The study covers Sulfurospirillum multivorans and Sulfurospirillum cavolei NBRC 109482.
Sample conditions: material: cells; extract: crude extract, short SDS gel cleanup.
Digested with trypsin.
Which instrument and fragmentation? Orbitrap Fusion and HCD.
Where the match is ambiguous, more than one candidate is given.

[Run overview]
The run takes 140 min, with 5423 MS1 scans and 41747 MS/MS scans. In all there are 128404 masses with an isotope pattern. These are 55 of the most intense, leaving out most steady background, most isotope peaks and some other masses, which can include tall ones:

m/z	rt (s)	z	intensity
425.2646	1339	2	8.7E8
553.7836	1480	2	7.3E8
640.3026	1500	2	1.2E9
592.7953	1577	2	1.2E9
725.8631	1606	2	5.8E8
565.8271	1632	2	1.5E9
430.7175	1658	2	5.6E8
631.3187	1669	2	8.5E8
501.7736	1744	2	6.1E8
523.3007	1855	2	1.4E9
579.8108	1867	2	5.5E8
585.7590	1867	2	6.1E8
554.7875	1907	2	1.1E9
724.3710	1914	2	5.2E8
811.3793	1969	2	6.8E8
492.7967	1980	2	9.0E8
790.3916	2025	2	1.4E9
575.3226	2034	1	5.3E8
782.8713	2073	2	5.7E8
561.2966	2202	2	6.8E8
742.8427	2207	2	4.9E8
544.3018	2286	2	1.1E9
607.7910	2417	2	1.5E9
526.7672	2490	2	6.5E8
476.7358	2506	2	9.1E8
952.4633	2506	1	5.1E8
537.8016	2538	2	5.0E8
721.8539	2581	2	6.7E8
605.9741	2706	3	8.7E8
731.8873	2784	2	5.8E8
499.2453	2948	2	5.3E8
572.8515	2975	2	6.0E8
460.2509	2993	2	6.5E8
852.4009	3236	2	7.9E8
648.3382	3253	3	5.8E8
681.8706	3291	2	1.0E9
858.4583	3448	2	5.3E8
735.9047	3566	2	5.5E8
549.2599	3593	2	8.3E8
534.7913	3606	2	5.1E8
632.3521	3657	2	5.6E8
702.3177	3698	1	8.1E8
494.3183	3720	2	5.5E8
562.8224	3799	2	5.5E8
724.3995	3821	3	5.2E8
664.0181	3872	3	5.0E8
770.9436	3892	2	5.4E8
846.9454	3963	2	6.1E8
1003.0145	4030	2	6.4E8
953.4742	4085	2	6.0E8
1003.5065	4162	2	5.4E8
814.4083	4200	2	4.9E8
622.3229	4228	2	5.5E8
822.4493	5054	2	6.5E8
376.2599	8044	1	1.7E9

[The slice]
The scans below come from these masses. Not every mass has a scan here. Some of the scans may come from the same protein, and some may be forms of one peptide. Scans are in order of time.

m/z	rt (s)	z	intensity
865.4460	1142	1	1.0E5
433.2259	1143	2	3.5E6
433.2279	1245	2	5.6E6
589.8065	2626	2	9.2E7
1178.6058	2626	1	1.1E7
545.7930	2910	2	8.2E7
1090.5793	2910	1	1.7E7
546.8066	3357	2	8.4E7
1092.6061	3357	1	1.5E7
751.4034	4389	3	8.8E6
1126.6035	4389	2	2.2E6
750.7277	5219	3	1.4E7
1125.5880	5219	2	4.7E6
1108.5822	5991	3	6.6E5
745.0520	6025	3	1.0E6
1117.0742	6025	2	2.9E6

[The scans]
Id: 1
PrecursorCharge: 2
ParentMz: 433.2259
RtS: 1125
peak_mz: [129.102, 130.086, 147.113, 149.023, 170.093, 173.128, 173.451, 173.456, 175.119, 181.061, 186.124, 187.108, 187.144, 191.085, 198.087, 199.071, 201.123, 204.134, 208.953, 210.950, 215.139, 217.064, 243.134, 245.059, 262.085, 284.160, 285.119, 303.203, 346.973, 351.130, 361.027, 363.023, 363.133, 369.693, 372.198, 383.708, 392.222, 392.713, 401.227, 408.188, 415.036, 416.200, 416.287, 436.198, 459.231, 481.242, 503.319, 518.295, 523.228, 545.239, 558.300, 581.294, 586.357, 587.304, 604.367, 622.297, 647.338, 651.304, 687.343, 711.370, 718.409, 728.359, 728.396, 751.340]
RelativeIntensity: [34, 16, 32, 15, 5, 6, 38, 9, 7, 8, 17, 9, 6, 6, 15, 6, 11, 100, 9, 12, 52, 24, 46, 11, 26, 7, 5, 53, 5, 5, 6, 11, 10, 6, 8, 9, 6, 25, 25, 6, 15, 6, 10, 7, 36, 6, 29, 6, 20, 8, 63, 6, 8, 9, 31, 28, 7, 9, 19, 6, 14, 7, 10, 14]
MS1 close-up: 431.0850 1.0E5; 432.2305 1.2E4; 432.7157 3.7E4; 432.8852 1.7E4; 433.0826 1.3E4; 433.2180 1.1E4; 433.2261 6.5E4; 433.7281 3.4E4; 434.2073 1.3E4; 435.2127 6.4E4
Putative IDs:
1. M[Oxidation]NTSIVGK (very strong, 99%)
From: Ribosome hibernation promoting factor (SMUL_1089, A0AA86DZ36)
Ion assignments: 129.102 -> y_1-H2O; 130.086 -> y_1-NH3; 147.113 -> y_1; 186.124 -> y_2-H2O; 187.108 -> y_2-NH3; 198.087 -> b_2-CH4SO; 204.134 -> y_2; 245.059 -> b_2-NH3; 262.085 -> b_2; 303.203 -> y_3; 363.133 -> b_3; 401.227 -> prec-CH4SO^2; 416.287 -> y_4; 503.319 -> y_5; 545.239 -> b_5-H2O; 586.357 -> y_6-H2O; 604.367 -> y_6; 718.409 -> y_7
Probable co-eluting peptide: IEVSGGM[Oxidation]R [z=2] - 175.119 -> y_1; 243.134 -> b_2; 436.198 -> y_4; 523.228 -> y_5; 622.297 -> y_6; 751.340 -> y_7

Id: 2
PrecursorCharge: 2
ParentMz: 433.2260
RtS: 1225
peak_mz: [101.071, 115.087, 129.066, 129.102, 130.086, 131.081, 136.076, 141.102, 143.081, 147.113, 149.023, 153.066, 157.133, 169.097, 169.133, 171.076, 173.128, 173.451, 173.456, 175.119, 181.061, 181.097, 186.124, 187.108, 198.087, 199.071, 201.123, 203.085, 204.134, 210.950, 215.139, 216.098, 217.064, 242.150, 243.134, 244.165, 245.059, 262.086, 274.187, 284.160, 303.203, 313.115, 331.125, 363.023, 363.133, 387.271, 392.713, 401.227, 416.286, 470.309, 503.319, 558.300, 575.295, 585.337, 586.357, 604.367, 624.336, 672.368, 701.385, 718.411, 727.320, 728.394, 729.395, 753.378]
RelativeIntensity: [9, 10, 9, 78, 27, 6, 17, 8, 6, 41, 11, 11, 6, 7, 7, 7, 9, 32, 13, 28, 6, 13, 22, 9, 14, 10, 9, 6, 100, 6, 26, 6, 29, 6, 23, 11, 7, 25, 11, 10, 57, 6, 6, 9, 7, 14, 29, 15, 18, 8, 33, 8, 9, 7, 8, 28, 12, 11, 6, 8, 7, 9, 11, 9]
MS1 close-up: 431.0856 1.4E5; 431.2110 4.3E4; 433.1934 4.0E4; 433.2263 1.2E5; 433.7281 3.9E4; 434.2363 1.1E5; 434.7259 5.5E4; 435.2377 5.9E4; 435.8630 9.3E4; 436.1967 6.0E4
The same precursor as scan 1, but 2 min later. Shared peaks include scan 1's b_3, y_1, y_2, y_3, y_4, y_5, y_6 and y_7.
Putative IDs:
1. M[Oxidation]NTSIVGK (very strong, 99%)
From: Ribosome hibernation promoting factor (SMUL_1089, A0AA86DZ36)
Ion assignments: 129.102 -> y_1-H2O; 130.086 -> y_1-NH3; 147.113 -> y_1; 186.124 -> y_2-H2O; 187.108 -> y_2-NH3; 198.087 -> b_2-CH4SO; 204.134 -> y_2; 245.059 -> b_2-NH3; 262.086 -> b_2; 303.203 -> y_3; 363.133 -> b_3; 401.227 -> prec-CH4SO^2; 416.286 -> y_4; 503.319 -> y_5; 586.357 -> y_6-H2O; 604.367 -> y_6; 701.385 -> y_7-NH3; 718.411 -> y_7

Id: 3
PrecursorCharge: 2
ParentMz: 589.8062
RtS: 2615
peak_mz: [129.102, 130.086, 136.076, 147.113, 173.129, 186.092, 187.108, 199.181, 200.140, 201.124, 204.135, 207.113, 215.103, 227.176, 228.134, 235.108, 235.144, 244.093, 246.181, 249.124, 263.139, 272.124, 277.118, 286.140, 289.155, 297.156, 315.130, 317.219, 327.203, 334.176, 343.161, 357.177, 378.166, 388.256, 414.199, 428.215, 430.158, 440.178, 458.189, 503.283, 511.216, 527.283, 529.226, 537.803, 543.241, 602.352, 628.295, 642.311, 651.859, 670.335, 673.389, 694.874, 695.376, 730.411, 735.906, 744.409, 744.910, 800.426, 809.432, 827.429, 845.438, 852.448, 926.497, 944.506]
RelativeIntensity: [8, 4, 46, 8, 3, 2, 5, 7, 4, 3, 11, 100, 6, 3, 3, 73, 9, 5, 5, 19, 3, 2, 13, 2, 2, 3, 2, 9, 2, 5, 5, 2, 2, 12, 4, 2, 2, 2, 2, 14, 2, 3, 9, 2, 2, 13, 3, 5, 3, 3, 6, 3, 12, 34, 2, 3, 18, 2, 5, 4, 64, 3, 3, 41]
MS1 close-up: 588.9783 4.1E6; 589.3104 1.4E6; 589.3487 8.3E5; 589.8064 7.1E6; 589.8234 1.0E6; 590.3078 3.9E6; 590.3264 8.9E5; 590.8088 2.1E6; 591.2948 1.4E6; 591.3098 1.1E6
Putative IDs:
1. AYVDGAVDALGK (very strong, 99%)
From: Ribosome hibernation promoting factor (SMUL_1089, A0AA86DZ36)
Ion assignments: 129.102 -> y_1-H2O; 130.086 -> y_1-NH3; 136.076 -> immonium Y; 147.113 -> y_1; 187.108 -> y_2-NH3; 204.135 -> y_2; 207.113 -> a_2; 215.103 -> int. VD; 228.134 -> int. GAV; 235.108 -> b_2; 235.144 -> int. YV-CO; 244.093 -> int. DGA; 263.139 -> int. YV; 272.124 -> int. VDG; 286.140 -> int. AVD; 317.219 -> y_3; 334.176 -> b_3; 343.161 -> int. VDGA; 357.177 -> int. AVDA; 378.166 -> int. YVD; 388.256 -> y_4; 503.283 -> y_5; 602.352 -> y_6; 673.389 -> y_7; 730.411 -> y_8; 827.429 -> y_9-H2O; 845.438 -> y_9; 926.497 -> y_10-H2O; 944.506 -> y_10

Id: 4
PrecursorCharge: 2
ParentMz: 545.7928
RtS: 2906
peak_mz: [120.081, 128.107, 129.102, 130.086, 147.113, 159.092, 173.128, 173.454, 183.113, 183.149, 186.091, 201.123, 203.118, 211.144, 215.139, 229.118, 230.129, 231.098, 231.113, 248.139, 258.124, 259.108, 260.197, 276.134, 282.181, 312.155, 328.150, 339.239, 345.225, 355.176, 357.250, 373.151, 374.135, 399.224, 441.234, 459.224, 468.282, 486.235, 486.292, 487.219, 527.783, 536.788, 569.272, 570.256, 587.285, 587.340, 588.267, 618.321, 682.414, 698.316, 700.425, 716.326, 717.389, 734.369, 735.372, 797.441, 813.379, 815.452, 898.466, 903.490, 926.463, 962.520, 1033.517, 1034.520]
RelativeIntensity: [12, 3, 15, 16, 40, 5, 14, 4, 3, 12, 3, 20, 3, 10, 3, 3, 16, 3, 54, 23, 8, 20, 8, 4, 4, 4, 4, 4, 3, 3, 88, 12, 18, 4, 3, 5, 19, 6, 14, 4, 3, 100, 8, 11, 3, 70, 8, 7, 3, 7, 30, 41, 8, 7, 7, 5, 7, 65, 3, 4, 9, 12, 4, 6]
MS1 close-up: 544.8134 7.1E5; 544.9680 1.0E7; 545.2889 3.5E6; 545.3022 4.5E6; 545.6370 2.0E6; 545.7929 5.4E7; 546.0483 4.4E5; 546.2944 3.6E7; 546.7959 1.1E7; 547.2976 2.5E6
Putative IDs:
1. QFDLTEPIK (very strong, 99%)
From: Ribosome hibernation promoting factor (SMUL_1089, A0AA86DZ36)
Ion assignments: 120.081 -> immonium F; 129.102 -> y_1-H2O; 130.086 -> y_1-NH3; 147.113 -> y_1; 183.149 -> int. PI-CO; 201.123 -> int. DL-CO; 211.144 -> int. PI; 215.139 -> int. LT; 229.118 -> int. DL; 231.098 -> int. TE; 248.139 -> a_2; 258.124 -> b_2-H2O; 259.108 -> b_2-NH3; 260.197 -> y_2; 276.134 -> b_2; 328.150 -> int. TEP; 339.239 -> y_3-H2O; 357.250 -> y_3; 373.151 -> b_3-H2O; 374.135 -> b_3-NH3; 399.224 -> y_7-H2O^2; 441.234 -> int. LTEP; 468.282 -> y_4-H2O; 486.235 -> b_4-H2O; 486.292 -> y_4; 487.219 -> b_4-NH3; 536.788 -> prec-H2O^2; 587.285 -> b_5-H2O; 587.340 -> y_5; 588.267 -> b_5-NH3; 682.414 -> y_6-H2O; 700.425 -> y_6; 716.326 -> b_6-H2O; 797.441 -> y_7-H2O; 813.379 -> b_7-H2O; 815.452 -> y_7; 926.463 -> b_8-H2O; 962.520 -> y_8

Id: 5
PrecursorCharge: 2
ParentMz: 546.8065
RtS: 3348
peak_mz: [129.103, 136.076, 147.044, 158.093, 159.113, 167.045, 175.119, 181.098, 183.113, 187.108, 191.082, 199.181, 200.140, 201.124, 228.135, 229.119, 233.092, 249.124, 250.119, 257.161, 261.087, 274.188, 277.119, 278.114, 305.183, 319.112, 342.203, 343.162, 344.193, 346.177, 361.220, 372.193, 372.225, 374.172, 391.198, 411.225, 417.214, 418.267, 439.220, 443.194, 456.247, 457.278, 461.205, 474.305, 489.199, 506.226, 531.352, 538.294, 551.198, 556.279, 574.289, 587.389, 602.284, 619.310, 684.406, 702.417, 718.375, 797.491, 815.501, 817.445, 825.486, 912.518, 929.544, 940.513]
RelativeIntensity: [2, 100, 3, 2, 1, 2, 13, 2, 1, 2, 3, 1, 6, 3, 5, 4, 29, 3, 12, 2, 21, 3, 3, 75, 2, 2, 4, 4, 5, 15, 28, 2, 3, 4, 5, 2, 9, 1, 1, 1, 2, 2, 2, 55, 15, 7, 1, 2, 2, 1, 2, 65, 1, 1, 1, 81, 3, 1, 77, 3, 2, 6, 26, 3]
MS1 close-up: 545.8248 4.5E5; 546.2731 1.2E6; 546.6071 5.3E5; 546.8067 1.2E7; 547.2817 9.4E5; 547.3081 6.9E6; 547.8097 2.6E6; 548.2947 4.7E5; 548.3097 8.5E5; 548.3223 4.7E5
Putative IDs:
1. YNLDIISVR (very strong, 99%)
From: Ribosome hibernation promoting factor (SMUL_1089, A0AA86DZ36)
Ion assignments: 136.076 -> immonium Y; 158.093 -> y_1-NH3; 159.113 -> int. SV-CO; 175.119 -> y_1; 183.113 -> int. IS-H2O; 187.108 -> int. SV; 200.140 -> int. NL-CO; 201.124 -> int. IS; 228.135 -> int. NL; 229.119 -> int. LD; 250.119 -> a_2; 257.161 -> y_2-NH3; 261.087 -> b_2-NH3; 274.188 -> y_2; 278.114 -> b_2; 342.203 -> int. LDI; 343.162 -> int. NLD; 344.193 -> y_3-NH3; 361.220 -> y_3; 374.172 -> b_3-NH3; 391.198 -> b_3; 456.247 -> int. NLDI; 457.278 -> y_4-NH3; 474.305 -> y_4; 489.199 -> b_4-NH3; 506.226 -> b_4; 538.294 -> prec-NH3^2; 587.389 -> y_5; 602.284 -> b_5-NH3; 619.310 -> b_5; 684.406 -> y_6-H2O; 702.417 -> y_6; 797.491 -> y_7-H2O; 815.501 -> y_7; 912.518 -> y_8-NH3; 929.544 -> y_8

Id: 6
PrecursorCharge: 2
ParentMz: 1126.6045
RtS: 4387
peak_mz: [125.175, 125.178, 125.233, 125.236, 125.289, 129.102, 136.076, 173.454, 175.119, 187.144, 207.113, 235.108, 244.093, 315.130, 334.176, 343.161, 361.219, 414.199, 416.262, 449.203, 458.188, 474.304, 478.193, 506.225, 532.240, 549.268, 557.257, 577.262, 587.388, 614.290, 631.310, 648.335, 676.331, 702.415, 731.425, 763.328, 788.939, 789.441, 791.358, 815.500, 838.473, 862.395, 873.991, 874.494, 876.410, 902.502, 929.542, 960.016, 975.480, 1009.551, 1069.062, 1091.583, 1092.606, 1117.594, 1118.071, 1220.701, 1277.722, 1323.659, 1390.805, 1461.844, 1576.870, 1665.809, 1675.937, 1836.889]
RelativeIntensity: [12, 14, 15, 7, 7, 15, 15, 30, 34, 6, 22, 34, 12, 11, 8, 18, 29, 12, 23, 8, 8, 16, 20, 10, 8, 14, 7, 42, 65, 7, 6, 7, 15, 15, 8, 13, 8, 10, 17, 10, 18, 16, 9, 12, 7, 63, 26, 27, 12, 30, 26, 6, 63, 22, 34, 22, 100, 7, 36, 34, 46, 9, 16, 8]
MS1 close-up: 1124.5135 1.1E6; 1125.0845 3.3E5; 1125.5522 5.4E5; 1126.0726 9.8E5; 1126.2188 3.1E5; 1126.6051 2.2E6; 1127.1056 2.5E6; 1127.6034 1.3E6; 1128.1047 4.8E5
Compared with scan 3, the neutral mass is about 1073.60 Da heavier. The peaks in common include that scan's b_2 and b_3. Shifted by that mass: that scan's y_1 to 1220.701 (y_10 here), y_2 to 1277.722 (y_11 here), y_3 to 1390.805 (y_12 here), y_4 to 1461.844 (y_13 here), y_5 to 1576.870 (y_14 here).
Putative IDs:
1. AYVDGAVDALGKYNLDIISVR (very strong, 99%)
From: Ribosome hibernation promoting factor (SMUL_1089, A0AA86DZ36)
Ion assignments: 136.076 -> immonium Y; 175.119 -> y_1; 207.113 -> a_2; 235.108 -> b_2; 244.093 -> int. DGA; 334.176 -> b_3; 343.161 -> int. NLD; 361.219 -> y_3; 449.203 -> b_4; 474.304 -> y_4; 506.225 -> b_5; 549.268 -> a_6; 577.262 -> b_6; 587.388 -> y_5; 648.335 -> a_7; 676.331 -> b_7; 702.415 -> y_6; 731.425 -> y_13^2; 788.939 -> y_14^2; 789.441 -> y_14^2 13C; 791.358 -> b_8; 815.500 -> y_7; 838.473 -> y_15^2; 862.395 -> b_9; 873.991 -> y_16^2; 874.494 -> y_16^2 13C; 902.502 -> y_17^2; 929.542 -> y_8; 960.016 -> y_18^2; 975.480 -> b_10; 1009.551 -> y_19^2; 1092.606 -> y_9; 1117.594 -> prec-H2O^2; 1220.701 -> y_10; 1277.722 -> y_11; 1323.659 -> b_13; 1390.805 -> y_12; 1461.844 -> y_13; 1576.870 -> y_14; 1665.809 -> b_16; 1675.937 -> y_15

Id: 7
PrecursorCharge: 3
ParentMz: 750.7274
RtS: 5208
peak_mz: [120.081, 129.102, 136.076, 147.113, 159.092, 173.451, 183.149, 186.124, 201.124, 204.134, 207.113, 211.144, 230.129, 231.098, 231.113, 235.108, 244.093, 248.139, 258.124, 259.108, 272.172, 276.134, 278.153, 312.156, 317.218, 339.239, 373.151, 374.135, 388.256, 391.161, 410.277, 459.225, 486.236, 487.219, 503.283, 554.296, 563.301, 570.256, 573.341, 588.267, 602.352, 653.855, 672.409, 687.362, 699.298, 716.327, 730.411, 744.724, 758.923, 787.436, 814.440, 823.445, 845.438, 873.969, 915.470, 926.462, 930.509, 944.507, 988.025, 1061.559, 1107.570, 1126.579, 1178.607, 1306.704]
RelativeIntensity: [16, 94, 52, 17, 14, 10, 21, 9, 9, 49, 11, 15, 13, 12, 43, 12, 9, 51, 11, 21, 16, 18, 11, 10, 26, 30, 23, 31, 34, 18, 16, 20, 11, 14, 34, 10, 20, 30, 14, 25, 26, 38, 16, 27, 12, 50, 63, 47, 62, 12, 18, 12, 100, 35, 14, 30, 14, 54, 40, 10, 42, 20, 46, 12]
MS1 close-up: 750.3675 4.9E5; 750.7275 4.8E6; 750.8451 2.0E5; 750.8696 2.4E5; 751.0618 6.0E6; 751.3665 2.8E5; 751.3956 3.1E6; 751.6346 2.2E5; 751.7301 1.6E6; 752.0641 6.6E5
Compared with scan 3, the neutral mass is about 1071.56 Da heavier. Recurring here: scan 3's y_2, y_3, y_4, y_5, y_6, y_8, y_9 and y_10.
Putative IDs:
1. QFDLTEPIKAYVDGAVDALGK (very strong, 99%)
From: Ribosome hibernation promoting factor (SMUL_1089, A0AA86DZ36)
Ion assignments: 120.081 -> immonium F; 129.102 -> y_1-H2O; 136.076 -> immonium Y; 147.113 -> y_1; 183.149 -> int. PI-CO; 186.124 -> y_2-H2O; 204.134 -> y_2; 207.113 -> int. AY-CO; 211.144 -> int. PI; 231.098 -> int. TE; 235.108 -> int. AY; 244.093 -> int. DGA; 248.139 -> a_2; 258.124 -> b_2-H2O; 259.108 -> b_2-NH3; 276.134 -> b_2; 317.218 -> y_3; 339.239 -> int. PIK; 373.151 -> b_3-H2O; 374.135 -> b_3-NH3; 388.256 -> y_4; 391.161 -> b_3; 410.277 -> int. PIKA; 486.236 -> b_4-H2O; 487.219 -> b_4-NH3; 503.283 -> y_5; 563.301 -> b_10-H2O^2; 573.341 -> int. PIKAY; 588.267 -> b_5-NH3; 602.352 -> y_6; 653.855 -> y_13^2; 672.409 -> int. PIKAYV; 716.327 -> b_6-H2O; 730.411 -> y_8; 744.724 -> prec-H2O^3; 758.923 -> y_15^2; 814.440 -> y_16-H2O^2; 823.445 -> y_16^2; 845.438 -> y_9; 873.969 -> y_17^2; 926.462 -> b_8-H2O; 930.509 -> y_18^2; 944.507 -> y_10; 988.025 -> y_19^2; 1061.559 -> y_20^2; 1107.570 -> y_11; 1126.579 -> b_10-NH3; 1178.607 -> y_12; 1306.704 -> y_13

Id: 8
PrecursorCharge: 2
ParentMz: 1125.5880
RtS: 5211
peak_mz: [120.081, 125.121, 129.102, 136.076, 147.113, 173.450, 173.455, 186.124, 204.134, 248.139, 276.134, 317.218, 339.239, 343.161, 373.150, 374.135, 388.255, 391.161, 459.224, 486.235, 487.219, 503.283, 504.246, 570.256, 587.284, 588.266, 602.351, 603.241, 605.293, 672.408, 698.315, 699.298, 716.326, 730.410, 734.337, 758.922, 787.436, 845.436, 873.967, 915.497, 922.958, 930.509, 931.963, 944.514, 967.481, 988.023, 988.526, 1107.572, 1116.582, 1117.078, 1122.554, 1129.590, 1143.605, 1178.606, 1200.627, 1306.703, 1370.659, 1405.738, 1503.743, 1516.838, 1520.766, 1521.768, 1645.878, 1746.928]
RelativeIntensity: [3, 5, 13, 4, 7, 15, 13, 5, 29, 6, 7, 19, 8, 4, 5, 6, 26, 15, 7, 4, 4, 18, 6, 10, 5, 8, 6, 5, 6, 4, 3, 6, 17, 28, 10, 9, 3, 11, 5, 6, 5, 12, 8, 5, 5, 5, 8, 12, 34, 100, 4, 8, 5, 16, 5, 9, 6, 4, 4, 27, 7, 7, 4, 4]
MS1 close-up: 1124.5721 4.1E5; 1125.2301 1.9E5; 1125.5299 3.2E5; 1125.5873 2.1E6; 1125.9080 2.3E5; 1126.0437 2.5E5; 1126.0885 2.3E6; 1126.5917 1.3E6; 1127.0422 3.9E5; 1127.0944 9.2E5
The same neutral mass as scan 7, at another charge and at about the same time. Recurring here: scan 7's y_9, y_11, y_12, y_13, y_15^2, y_17^2, y_18^2 and y_19^2.
Putative IDs:
1. QFDLTEPIKAYVDGAVDALGK (very strong, 99%)
From: Ribosome hibernation promoting factor (SMUL_1089, A0AA86DZ36)
Ion assignments: 120.081 -> immonium F; 129.102 -> y_1-H2O; 136.076 -> immonium Y; 147.113 -> y_1; 186.124 -> y_2-H2O; 204.134 -> y_2; 248.139 -> a_2; 276.134 -> b_2; 317.218 -> y_3; 339.239 -> int. PIK; 343.161 -> int. VDGA; 373.150 -> b_3-H2O; 374.135 -> b_3-NH3; 388.255 -> y_4; 391.161 -> b_3; 486.235 -> b_4-H2O; 487.219 -> b_4-NH3; 503.283 -> y_5; 504.246 -> b_4; 587.284 -> b_5-H2O; 588.266 -> b_5-NH3; 602.351 -> y_6; 605.293 -> b_5; 672.408 -> int. PIKAYV; 716.326 -> b_6-H2O; 730.410 -> y_8; 734.337 -> b_6; 758.922 -> y_15^2; 845.436 -> y_9; 873.967 -> y_17^2; 922.958 -> b_17-H2O^2; 930.509 -> y_18^2; 931.963 -> b_17^2; 967.481 -> b_18^2; 988.023 -> y_19^2; 988.526 -> y_19^2 13C; 1107.572 -> y_11; 1116.582 -> prec-H2O^2; 1117.078 -> prec-NH3^2; 1143.605 -> b_10; 1178.606 -> y_12; 1306.703 -> y_13; 1405.738 -> b_12; 1503.743 -> b_13-NH3; 1516.838 -> y_15; 1520.766 -> b_13; 1521.768 -> b_13 13C; 1645.878 -> y_16; 1746.928 -> y_17

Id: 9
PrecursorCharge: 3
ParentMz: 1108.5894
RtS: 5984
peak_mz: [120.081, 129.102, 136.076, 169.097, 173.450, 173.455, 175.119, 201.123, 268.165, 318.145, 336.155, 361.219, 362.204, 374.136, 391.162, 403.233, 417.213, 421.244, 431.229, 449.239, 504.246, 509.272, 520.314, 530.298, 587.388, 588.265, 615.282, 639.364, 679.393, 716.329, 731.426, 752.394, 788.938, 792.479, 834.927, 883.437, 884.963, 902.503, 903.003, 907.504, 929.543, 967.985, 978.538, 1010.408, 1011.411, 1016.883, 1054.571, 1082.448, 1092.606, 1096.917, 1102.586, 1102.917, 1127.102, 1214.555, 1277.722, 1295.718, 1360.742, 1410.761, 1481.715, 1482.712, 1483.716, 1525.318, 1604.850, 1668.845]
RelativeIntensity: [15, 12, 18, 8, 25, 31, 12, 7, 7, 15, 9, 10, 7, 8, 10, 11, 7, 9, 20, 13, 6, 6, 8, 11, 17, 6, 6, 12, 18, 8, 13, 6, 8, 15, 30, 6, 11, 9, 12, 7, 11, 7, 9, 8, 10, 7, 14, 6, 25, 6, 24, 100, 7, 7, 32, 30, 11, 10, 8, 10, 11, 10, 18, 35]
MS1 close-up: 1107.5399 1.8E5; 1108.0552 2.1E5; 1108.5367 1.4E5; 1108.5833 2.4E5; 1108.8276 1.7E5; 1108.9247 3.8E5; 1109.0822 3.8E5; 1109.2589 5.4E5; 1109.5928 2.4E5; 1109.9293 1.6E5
Relative to scan 6, this peptide measures about 1071.55 Da heavier. The peaks in common include scan 6's y_3, y_5, y_8, y_9, y_11, y_13^2, y_14^2 and y_17^2.
Putative IDs:
1. QFDLTEPIKAYVDGAVDALGKYNLDIISVR (strong, 90%)
From: Ribosome hibernation promoting factor (SMUL_1089, A0AA86DZ36)
Ion assignments: 120.081 -> immonium F; 136.076 -> immonium Y; 175.119 -> y_1; 201.123 -> int. IS; 361.219 -> y_3; 374.136 -> b_3-NH3; 391.162 -> b_3; 504.246 -> b_4; 587.388 -> y_5; 588.265 -> b_5-NH3; 639.364 -> y_11^2; 716.329 -> b_6-H2O; 731.426 -> y_13^2; 788.938 -> y_14^2; 902.503 -> y_17^2; 903.003 -> y_17^2 13C; 929.543 -> y_8; 978.538 -> y_27^3; 1016.883 -> y_28^3; 1092.606 -> y_9; 1102.586 -> prec-H2O^3; 1102.917 -> prec-NH3^3; 1277.722 -> y_11; 1295.718 -> y_24^2; 1410.761 -> y_26^2

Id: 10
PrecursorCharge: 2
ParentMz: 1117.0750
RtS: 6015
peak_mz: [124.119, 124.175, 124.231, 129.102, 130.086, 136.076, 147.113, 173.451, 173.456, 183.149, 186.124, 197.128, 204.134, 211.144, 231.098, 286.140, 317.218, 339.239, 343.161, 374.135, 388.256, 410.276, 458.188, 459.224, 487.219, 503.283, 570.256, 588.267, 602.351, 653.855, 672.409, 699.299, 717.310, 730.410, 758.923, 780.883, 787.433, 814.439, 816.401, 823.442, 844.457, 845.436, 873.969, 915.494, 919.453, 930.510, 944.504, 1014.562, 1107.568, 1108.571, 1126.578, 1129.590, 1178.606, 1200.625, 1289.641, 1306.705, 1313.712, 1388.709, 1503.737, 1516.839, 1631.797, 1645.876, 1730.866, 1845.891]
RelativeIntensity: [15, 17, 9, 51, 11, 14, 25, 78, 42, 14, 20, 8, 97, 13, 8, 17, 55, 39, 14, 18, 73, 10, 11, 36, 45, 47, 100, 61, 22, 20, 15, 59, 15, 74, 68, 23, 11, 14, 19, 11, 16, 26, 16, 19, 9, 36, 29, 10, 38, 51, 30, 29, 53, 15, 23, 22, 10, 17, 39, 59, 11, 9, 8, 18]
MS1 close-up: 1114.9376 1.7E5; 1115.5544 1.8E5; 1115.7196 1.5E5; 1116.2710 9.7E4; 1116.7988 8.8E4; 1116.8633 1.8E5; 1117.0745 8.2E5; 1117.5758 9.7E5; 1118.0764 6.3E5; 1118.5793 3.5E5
Compared with scan 7, the neutral mass is about 17.02 Da lighter. The peaks in common include that scan's y_11, y_12, y_13, y_13^2, y_15^2, y_16^2, y_17^2 and y_18^2. Shifted by that mass: scan 7's b_3 to 374.135.
Putative IDs:
1. [Gln->pyro-Glu]-QFDLTEPIKAYVDGAVDALGK (very strong, 99%)
From: Ribosome hibernation promoting factor (SMUL_1089, A0AA86DZ36)
Ion assignments: 129.102 -> y_1-H2O; 130.086 -> y_1-NH3; 136.076 -> immonium Y; 147.113 -> y_1; 183.149 -> int. PI-CO; 186.124 -> y_2-H2O; 204.134 -> y_2; 211.144 -> int. PI; 231.098 -> int. TE; 286.140 -> int. AVD; 317.218 -> y_3; 339.239 -> int. PIK; 343.161 -> int. VDGA; 374.135 -> b_3; 388.256 -> y_4; 410.276 -> int. PIKA; 459.224 -> a_4; 487.219 -> b_4; 503.283 -> y_5; 570.256 -> b_5-H2O; 588.267 -> b_5; 602.351 -> y_6; 653.855 -> y_13^2; 672.409 -> int. PIKAYV; 699.299 -> b_6-H2O; 717.310 -> b_6; 730.410 -> y_8; 758.923 -> y_15^2; 780.883 -> b_14^2; 814.439 -> y_16-H2O^2; 816.401 -> b_15^2; 823.442 -> y_16^2; 845.436 -> y_9; 873.969 -> y_17^2; 930.510 -> y_18^2; 944.504 -> y_10; 1107.568 -> y_11; 1108.571 -> y_11 13C; 1126.578 -> b_10; 1178.606 -> y_12; 1289.641 -> b_11; 1306.705 -> y_13; 1388.709 -> b_12; 1503.737 -> b_13; 1516.839 -> y_15; 1631.797 -> b_15; 1645.876 -> y_16; 1730.866 -> b_16; 1845.891 -> b_17

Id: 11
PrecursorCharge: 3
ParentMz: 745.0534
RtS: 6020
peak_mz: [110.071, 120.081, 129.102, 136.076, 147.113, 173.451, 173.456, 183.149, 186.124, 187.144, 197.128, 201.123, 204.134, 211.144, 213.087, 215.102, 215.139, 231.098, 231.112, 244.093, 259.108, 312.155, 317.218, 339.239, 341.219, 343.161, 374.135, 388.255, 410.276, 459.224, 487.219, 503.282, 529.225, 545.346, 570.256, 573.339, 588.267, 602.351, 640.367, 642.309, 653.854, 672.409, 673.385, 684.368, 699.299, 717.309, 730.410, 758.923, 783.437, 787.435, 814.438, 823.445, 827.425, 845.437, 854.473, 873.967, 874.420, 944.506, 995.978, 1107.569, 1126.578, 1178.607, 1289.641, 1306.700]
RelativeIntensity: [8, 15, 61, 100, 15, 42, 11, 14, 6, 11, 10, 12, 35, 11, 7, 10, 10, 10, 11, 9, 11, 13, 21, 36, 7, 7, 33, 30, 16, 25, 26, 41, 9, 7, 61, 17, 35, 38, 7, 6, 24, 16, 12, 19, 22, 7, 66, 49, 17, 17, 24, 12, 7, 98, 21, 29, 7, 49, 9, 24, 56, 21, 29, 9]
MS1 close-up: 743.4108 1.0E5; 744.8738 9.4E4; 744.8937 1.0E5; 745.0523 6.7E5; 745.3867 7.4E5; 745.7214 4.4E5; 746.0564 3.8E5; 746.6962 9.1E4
Same neutral mass as scan 10, in a different charge state and at about the same time. Shared peaks include scan 10's y_10, y_11, y_12, y_13, y_13^2, y_15^2, y_16^2 and y_17^2.
Putative IDs:
1. [Gln->pyro-Glu]-QFDLTEPIKAYVDGAVDALGK (very strong, 99%)
From: Ribosome hibernation promoting factor (SMUL_1089, A0AA86DZ36)
Ion assignments: 120.081 -> immonium F; 129.102 -> y_1-H2O; 136.076 -> immonium Y; 147.113 -> y_1; 183.149 -> int. PI-CO; 186.124 -> y_2-H2O; 187.144 -> int. LT-CO; 197.128 -> int. LT-H2O; 204.134 -> y_2; 211.144 -> int. PI; 213.087 -> int. TE-H2O; 215.102 -> int. VD; 215.139 -> int. LT; 231.098 -> int. TE; 231.112 -> a_2; 244.093 -> int. DGA; 259.108 -> b_2; 317.218 -> y_3; 339.239 -> int. PIK; 343.161 -> int. VDGA; 374.135 -> b_3; 388.255 -> y_4; 410.276 -> int. PIKA; 459.224 -> a_4; 487.219 -> b_4; 503.282 -> y_5; 570.256 -> b_5-H2O; 573.339 -> int. PIKAY; 588.267 -> b_5; 602.351 -> y_6; 653.854 -> y_13^2; 672.409 -> int. PIKAYV; 673.385 -> y_7; 699.299 -> b_6-H2O; 717.309 -> b_6; 730.410 -> y_8; 758.923 -> y_15^2; 814.438 -> y_16-H2O^2; 823.445 -> y_16^2; 827.425 -> y_9-H2O; 845.437 -> y_9; 873.967 -> y_17^2; 944.506 -> y_10; 1107.569 -> y_11; 1126.578 -> b_10; 1178.607 -> y_12; 1289.641 -> b_11; 1306.700 -> y_13

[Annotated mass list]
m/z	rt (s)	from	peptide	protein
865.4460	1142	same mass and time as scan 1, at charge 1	M[Oxidation]NTSIVGK	Ribosome hibernation promoting factor (A0AA86DZ36)
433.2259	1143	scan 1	M[Oxidation]NTSIVGK	Ribosome hibernation promoting factor (A0AA86DZ36)
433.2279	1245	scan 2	M[Oxidation]NTSIVGK	Ribosome hibernation promoting factor (A0AA86DZ36)
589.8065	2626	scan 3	AYVDGAVDALGK	Ribosome hibernation promoting factor (A0AA86DZ36)
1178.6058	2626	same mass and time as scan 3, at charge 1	AYVDGAVDALGK	Ribosome hibernation promoting factor (A0AA86DZ36)
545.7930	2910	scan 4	QFDLTEPIK	Ribosome hibernation promoting factor (A0AA86DZ36)
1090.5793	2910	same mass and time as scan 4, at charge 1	QFDLTEPIK	Ribosome hibernation promoting factor (A0AA86DZ36)
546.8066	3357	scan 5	YNLDIISVR	Ribosome hibernation promoting factor (A0AA86DZ36)
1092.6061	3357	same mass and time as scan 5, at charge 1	YNLDIISVR	Ribosome hibernation promoting factor (A0AA86DZ36)
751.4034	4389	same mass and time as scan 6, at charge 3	AYVDGAVDALGKYNLDIISVR	Ribosome hibernation promoting factor (A0AA86DZ36)
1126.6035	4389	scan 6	AYVDGAVDALGKYNLDIISVR	Ribosome hibernation promoting factor (A0AA86DZ36)
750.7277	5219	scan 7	QFDLTEPIKAYVDGAVDALGK	Ribosome hibernation promoting factor (A0AA86DZ36)
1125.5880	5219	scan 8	QFDLTEPIKAYVDGAVDALGK	Ribosome hibernation promoting factor (A0AA86DZ36)
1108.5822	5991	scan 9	QFDLTEPIKAYVDGAVDALGKYNLDIISVR	Ribosome hibernation promoting factor (A0AA86DZ36)
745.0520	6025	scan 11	[Gln->pyro-Glu]-QFDLTEPIKAYVDGAVDALGK	Ribosome hibernation promoting factor (A0AA86DZ36)
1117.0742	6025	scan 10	[Gln->pyro-Glu]-QFDLTEPIKAYVDGAVDALGK	Ribosome hibernation promoting factor (A0AA86DZ36)

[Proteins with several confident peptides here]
- Scans 1, 2, 3, 4, 5, 6, 7, 8, 9, 10 and 11: 7 peptides of Ribosome hibernation promoting factor (SMUL_1089, A0AA86DZ36). These scans cover residues 1-38 of its 170 residues.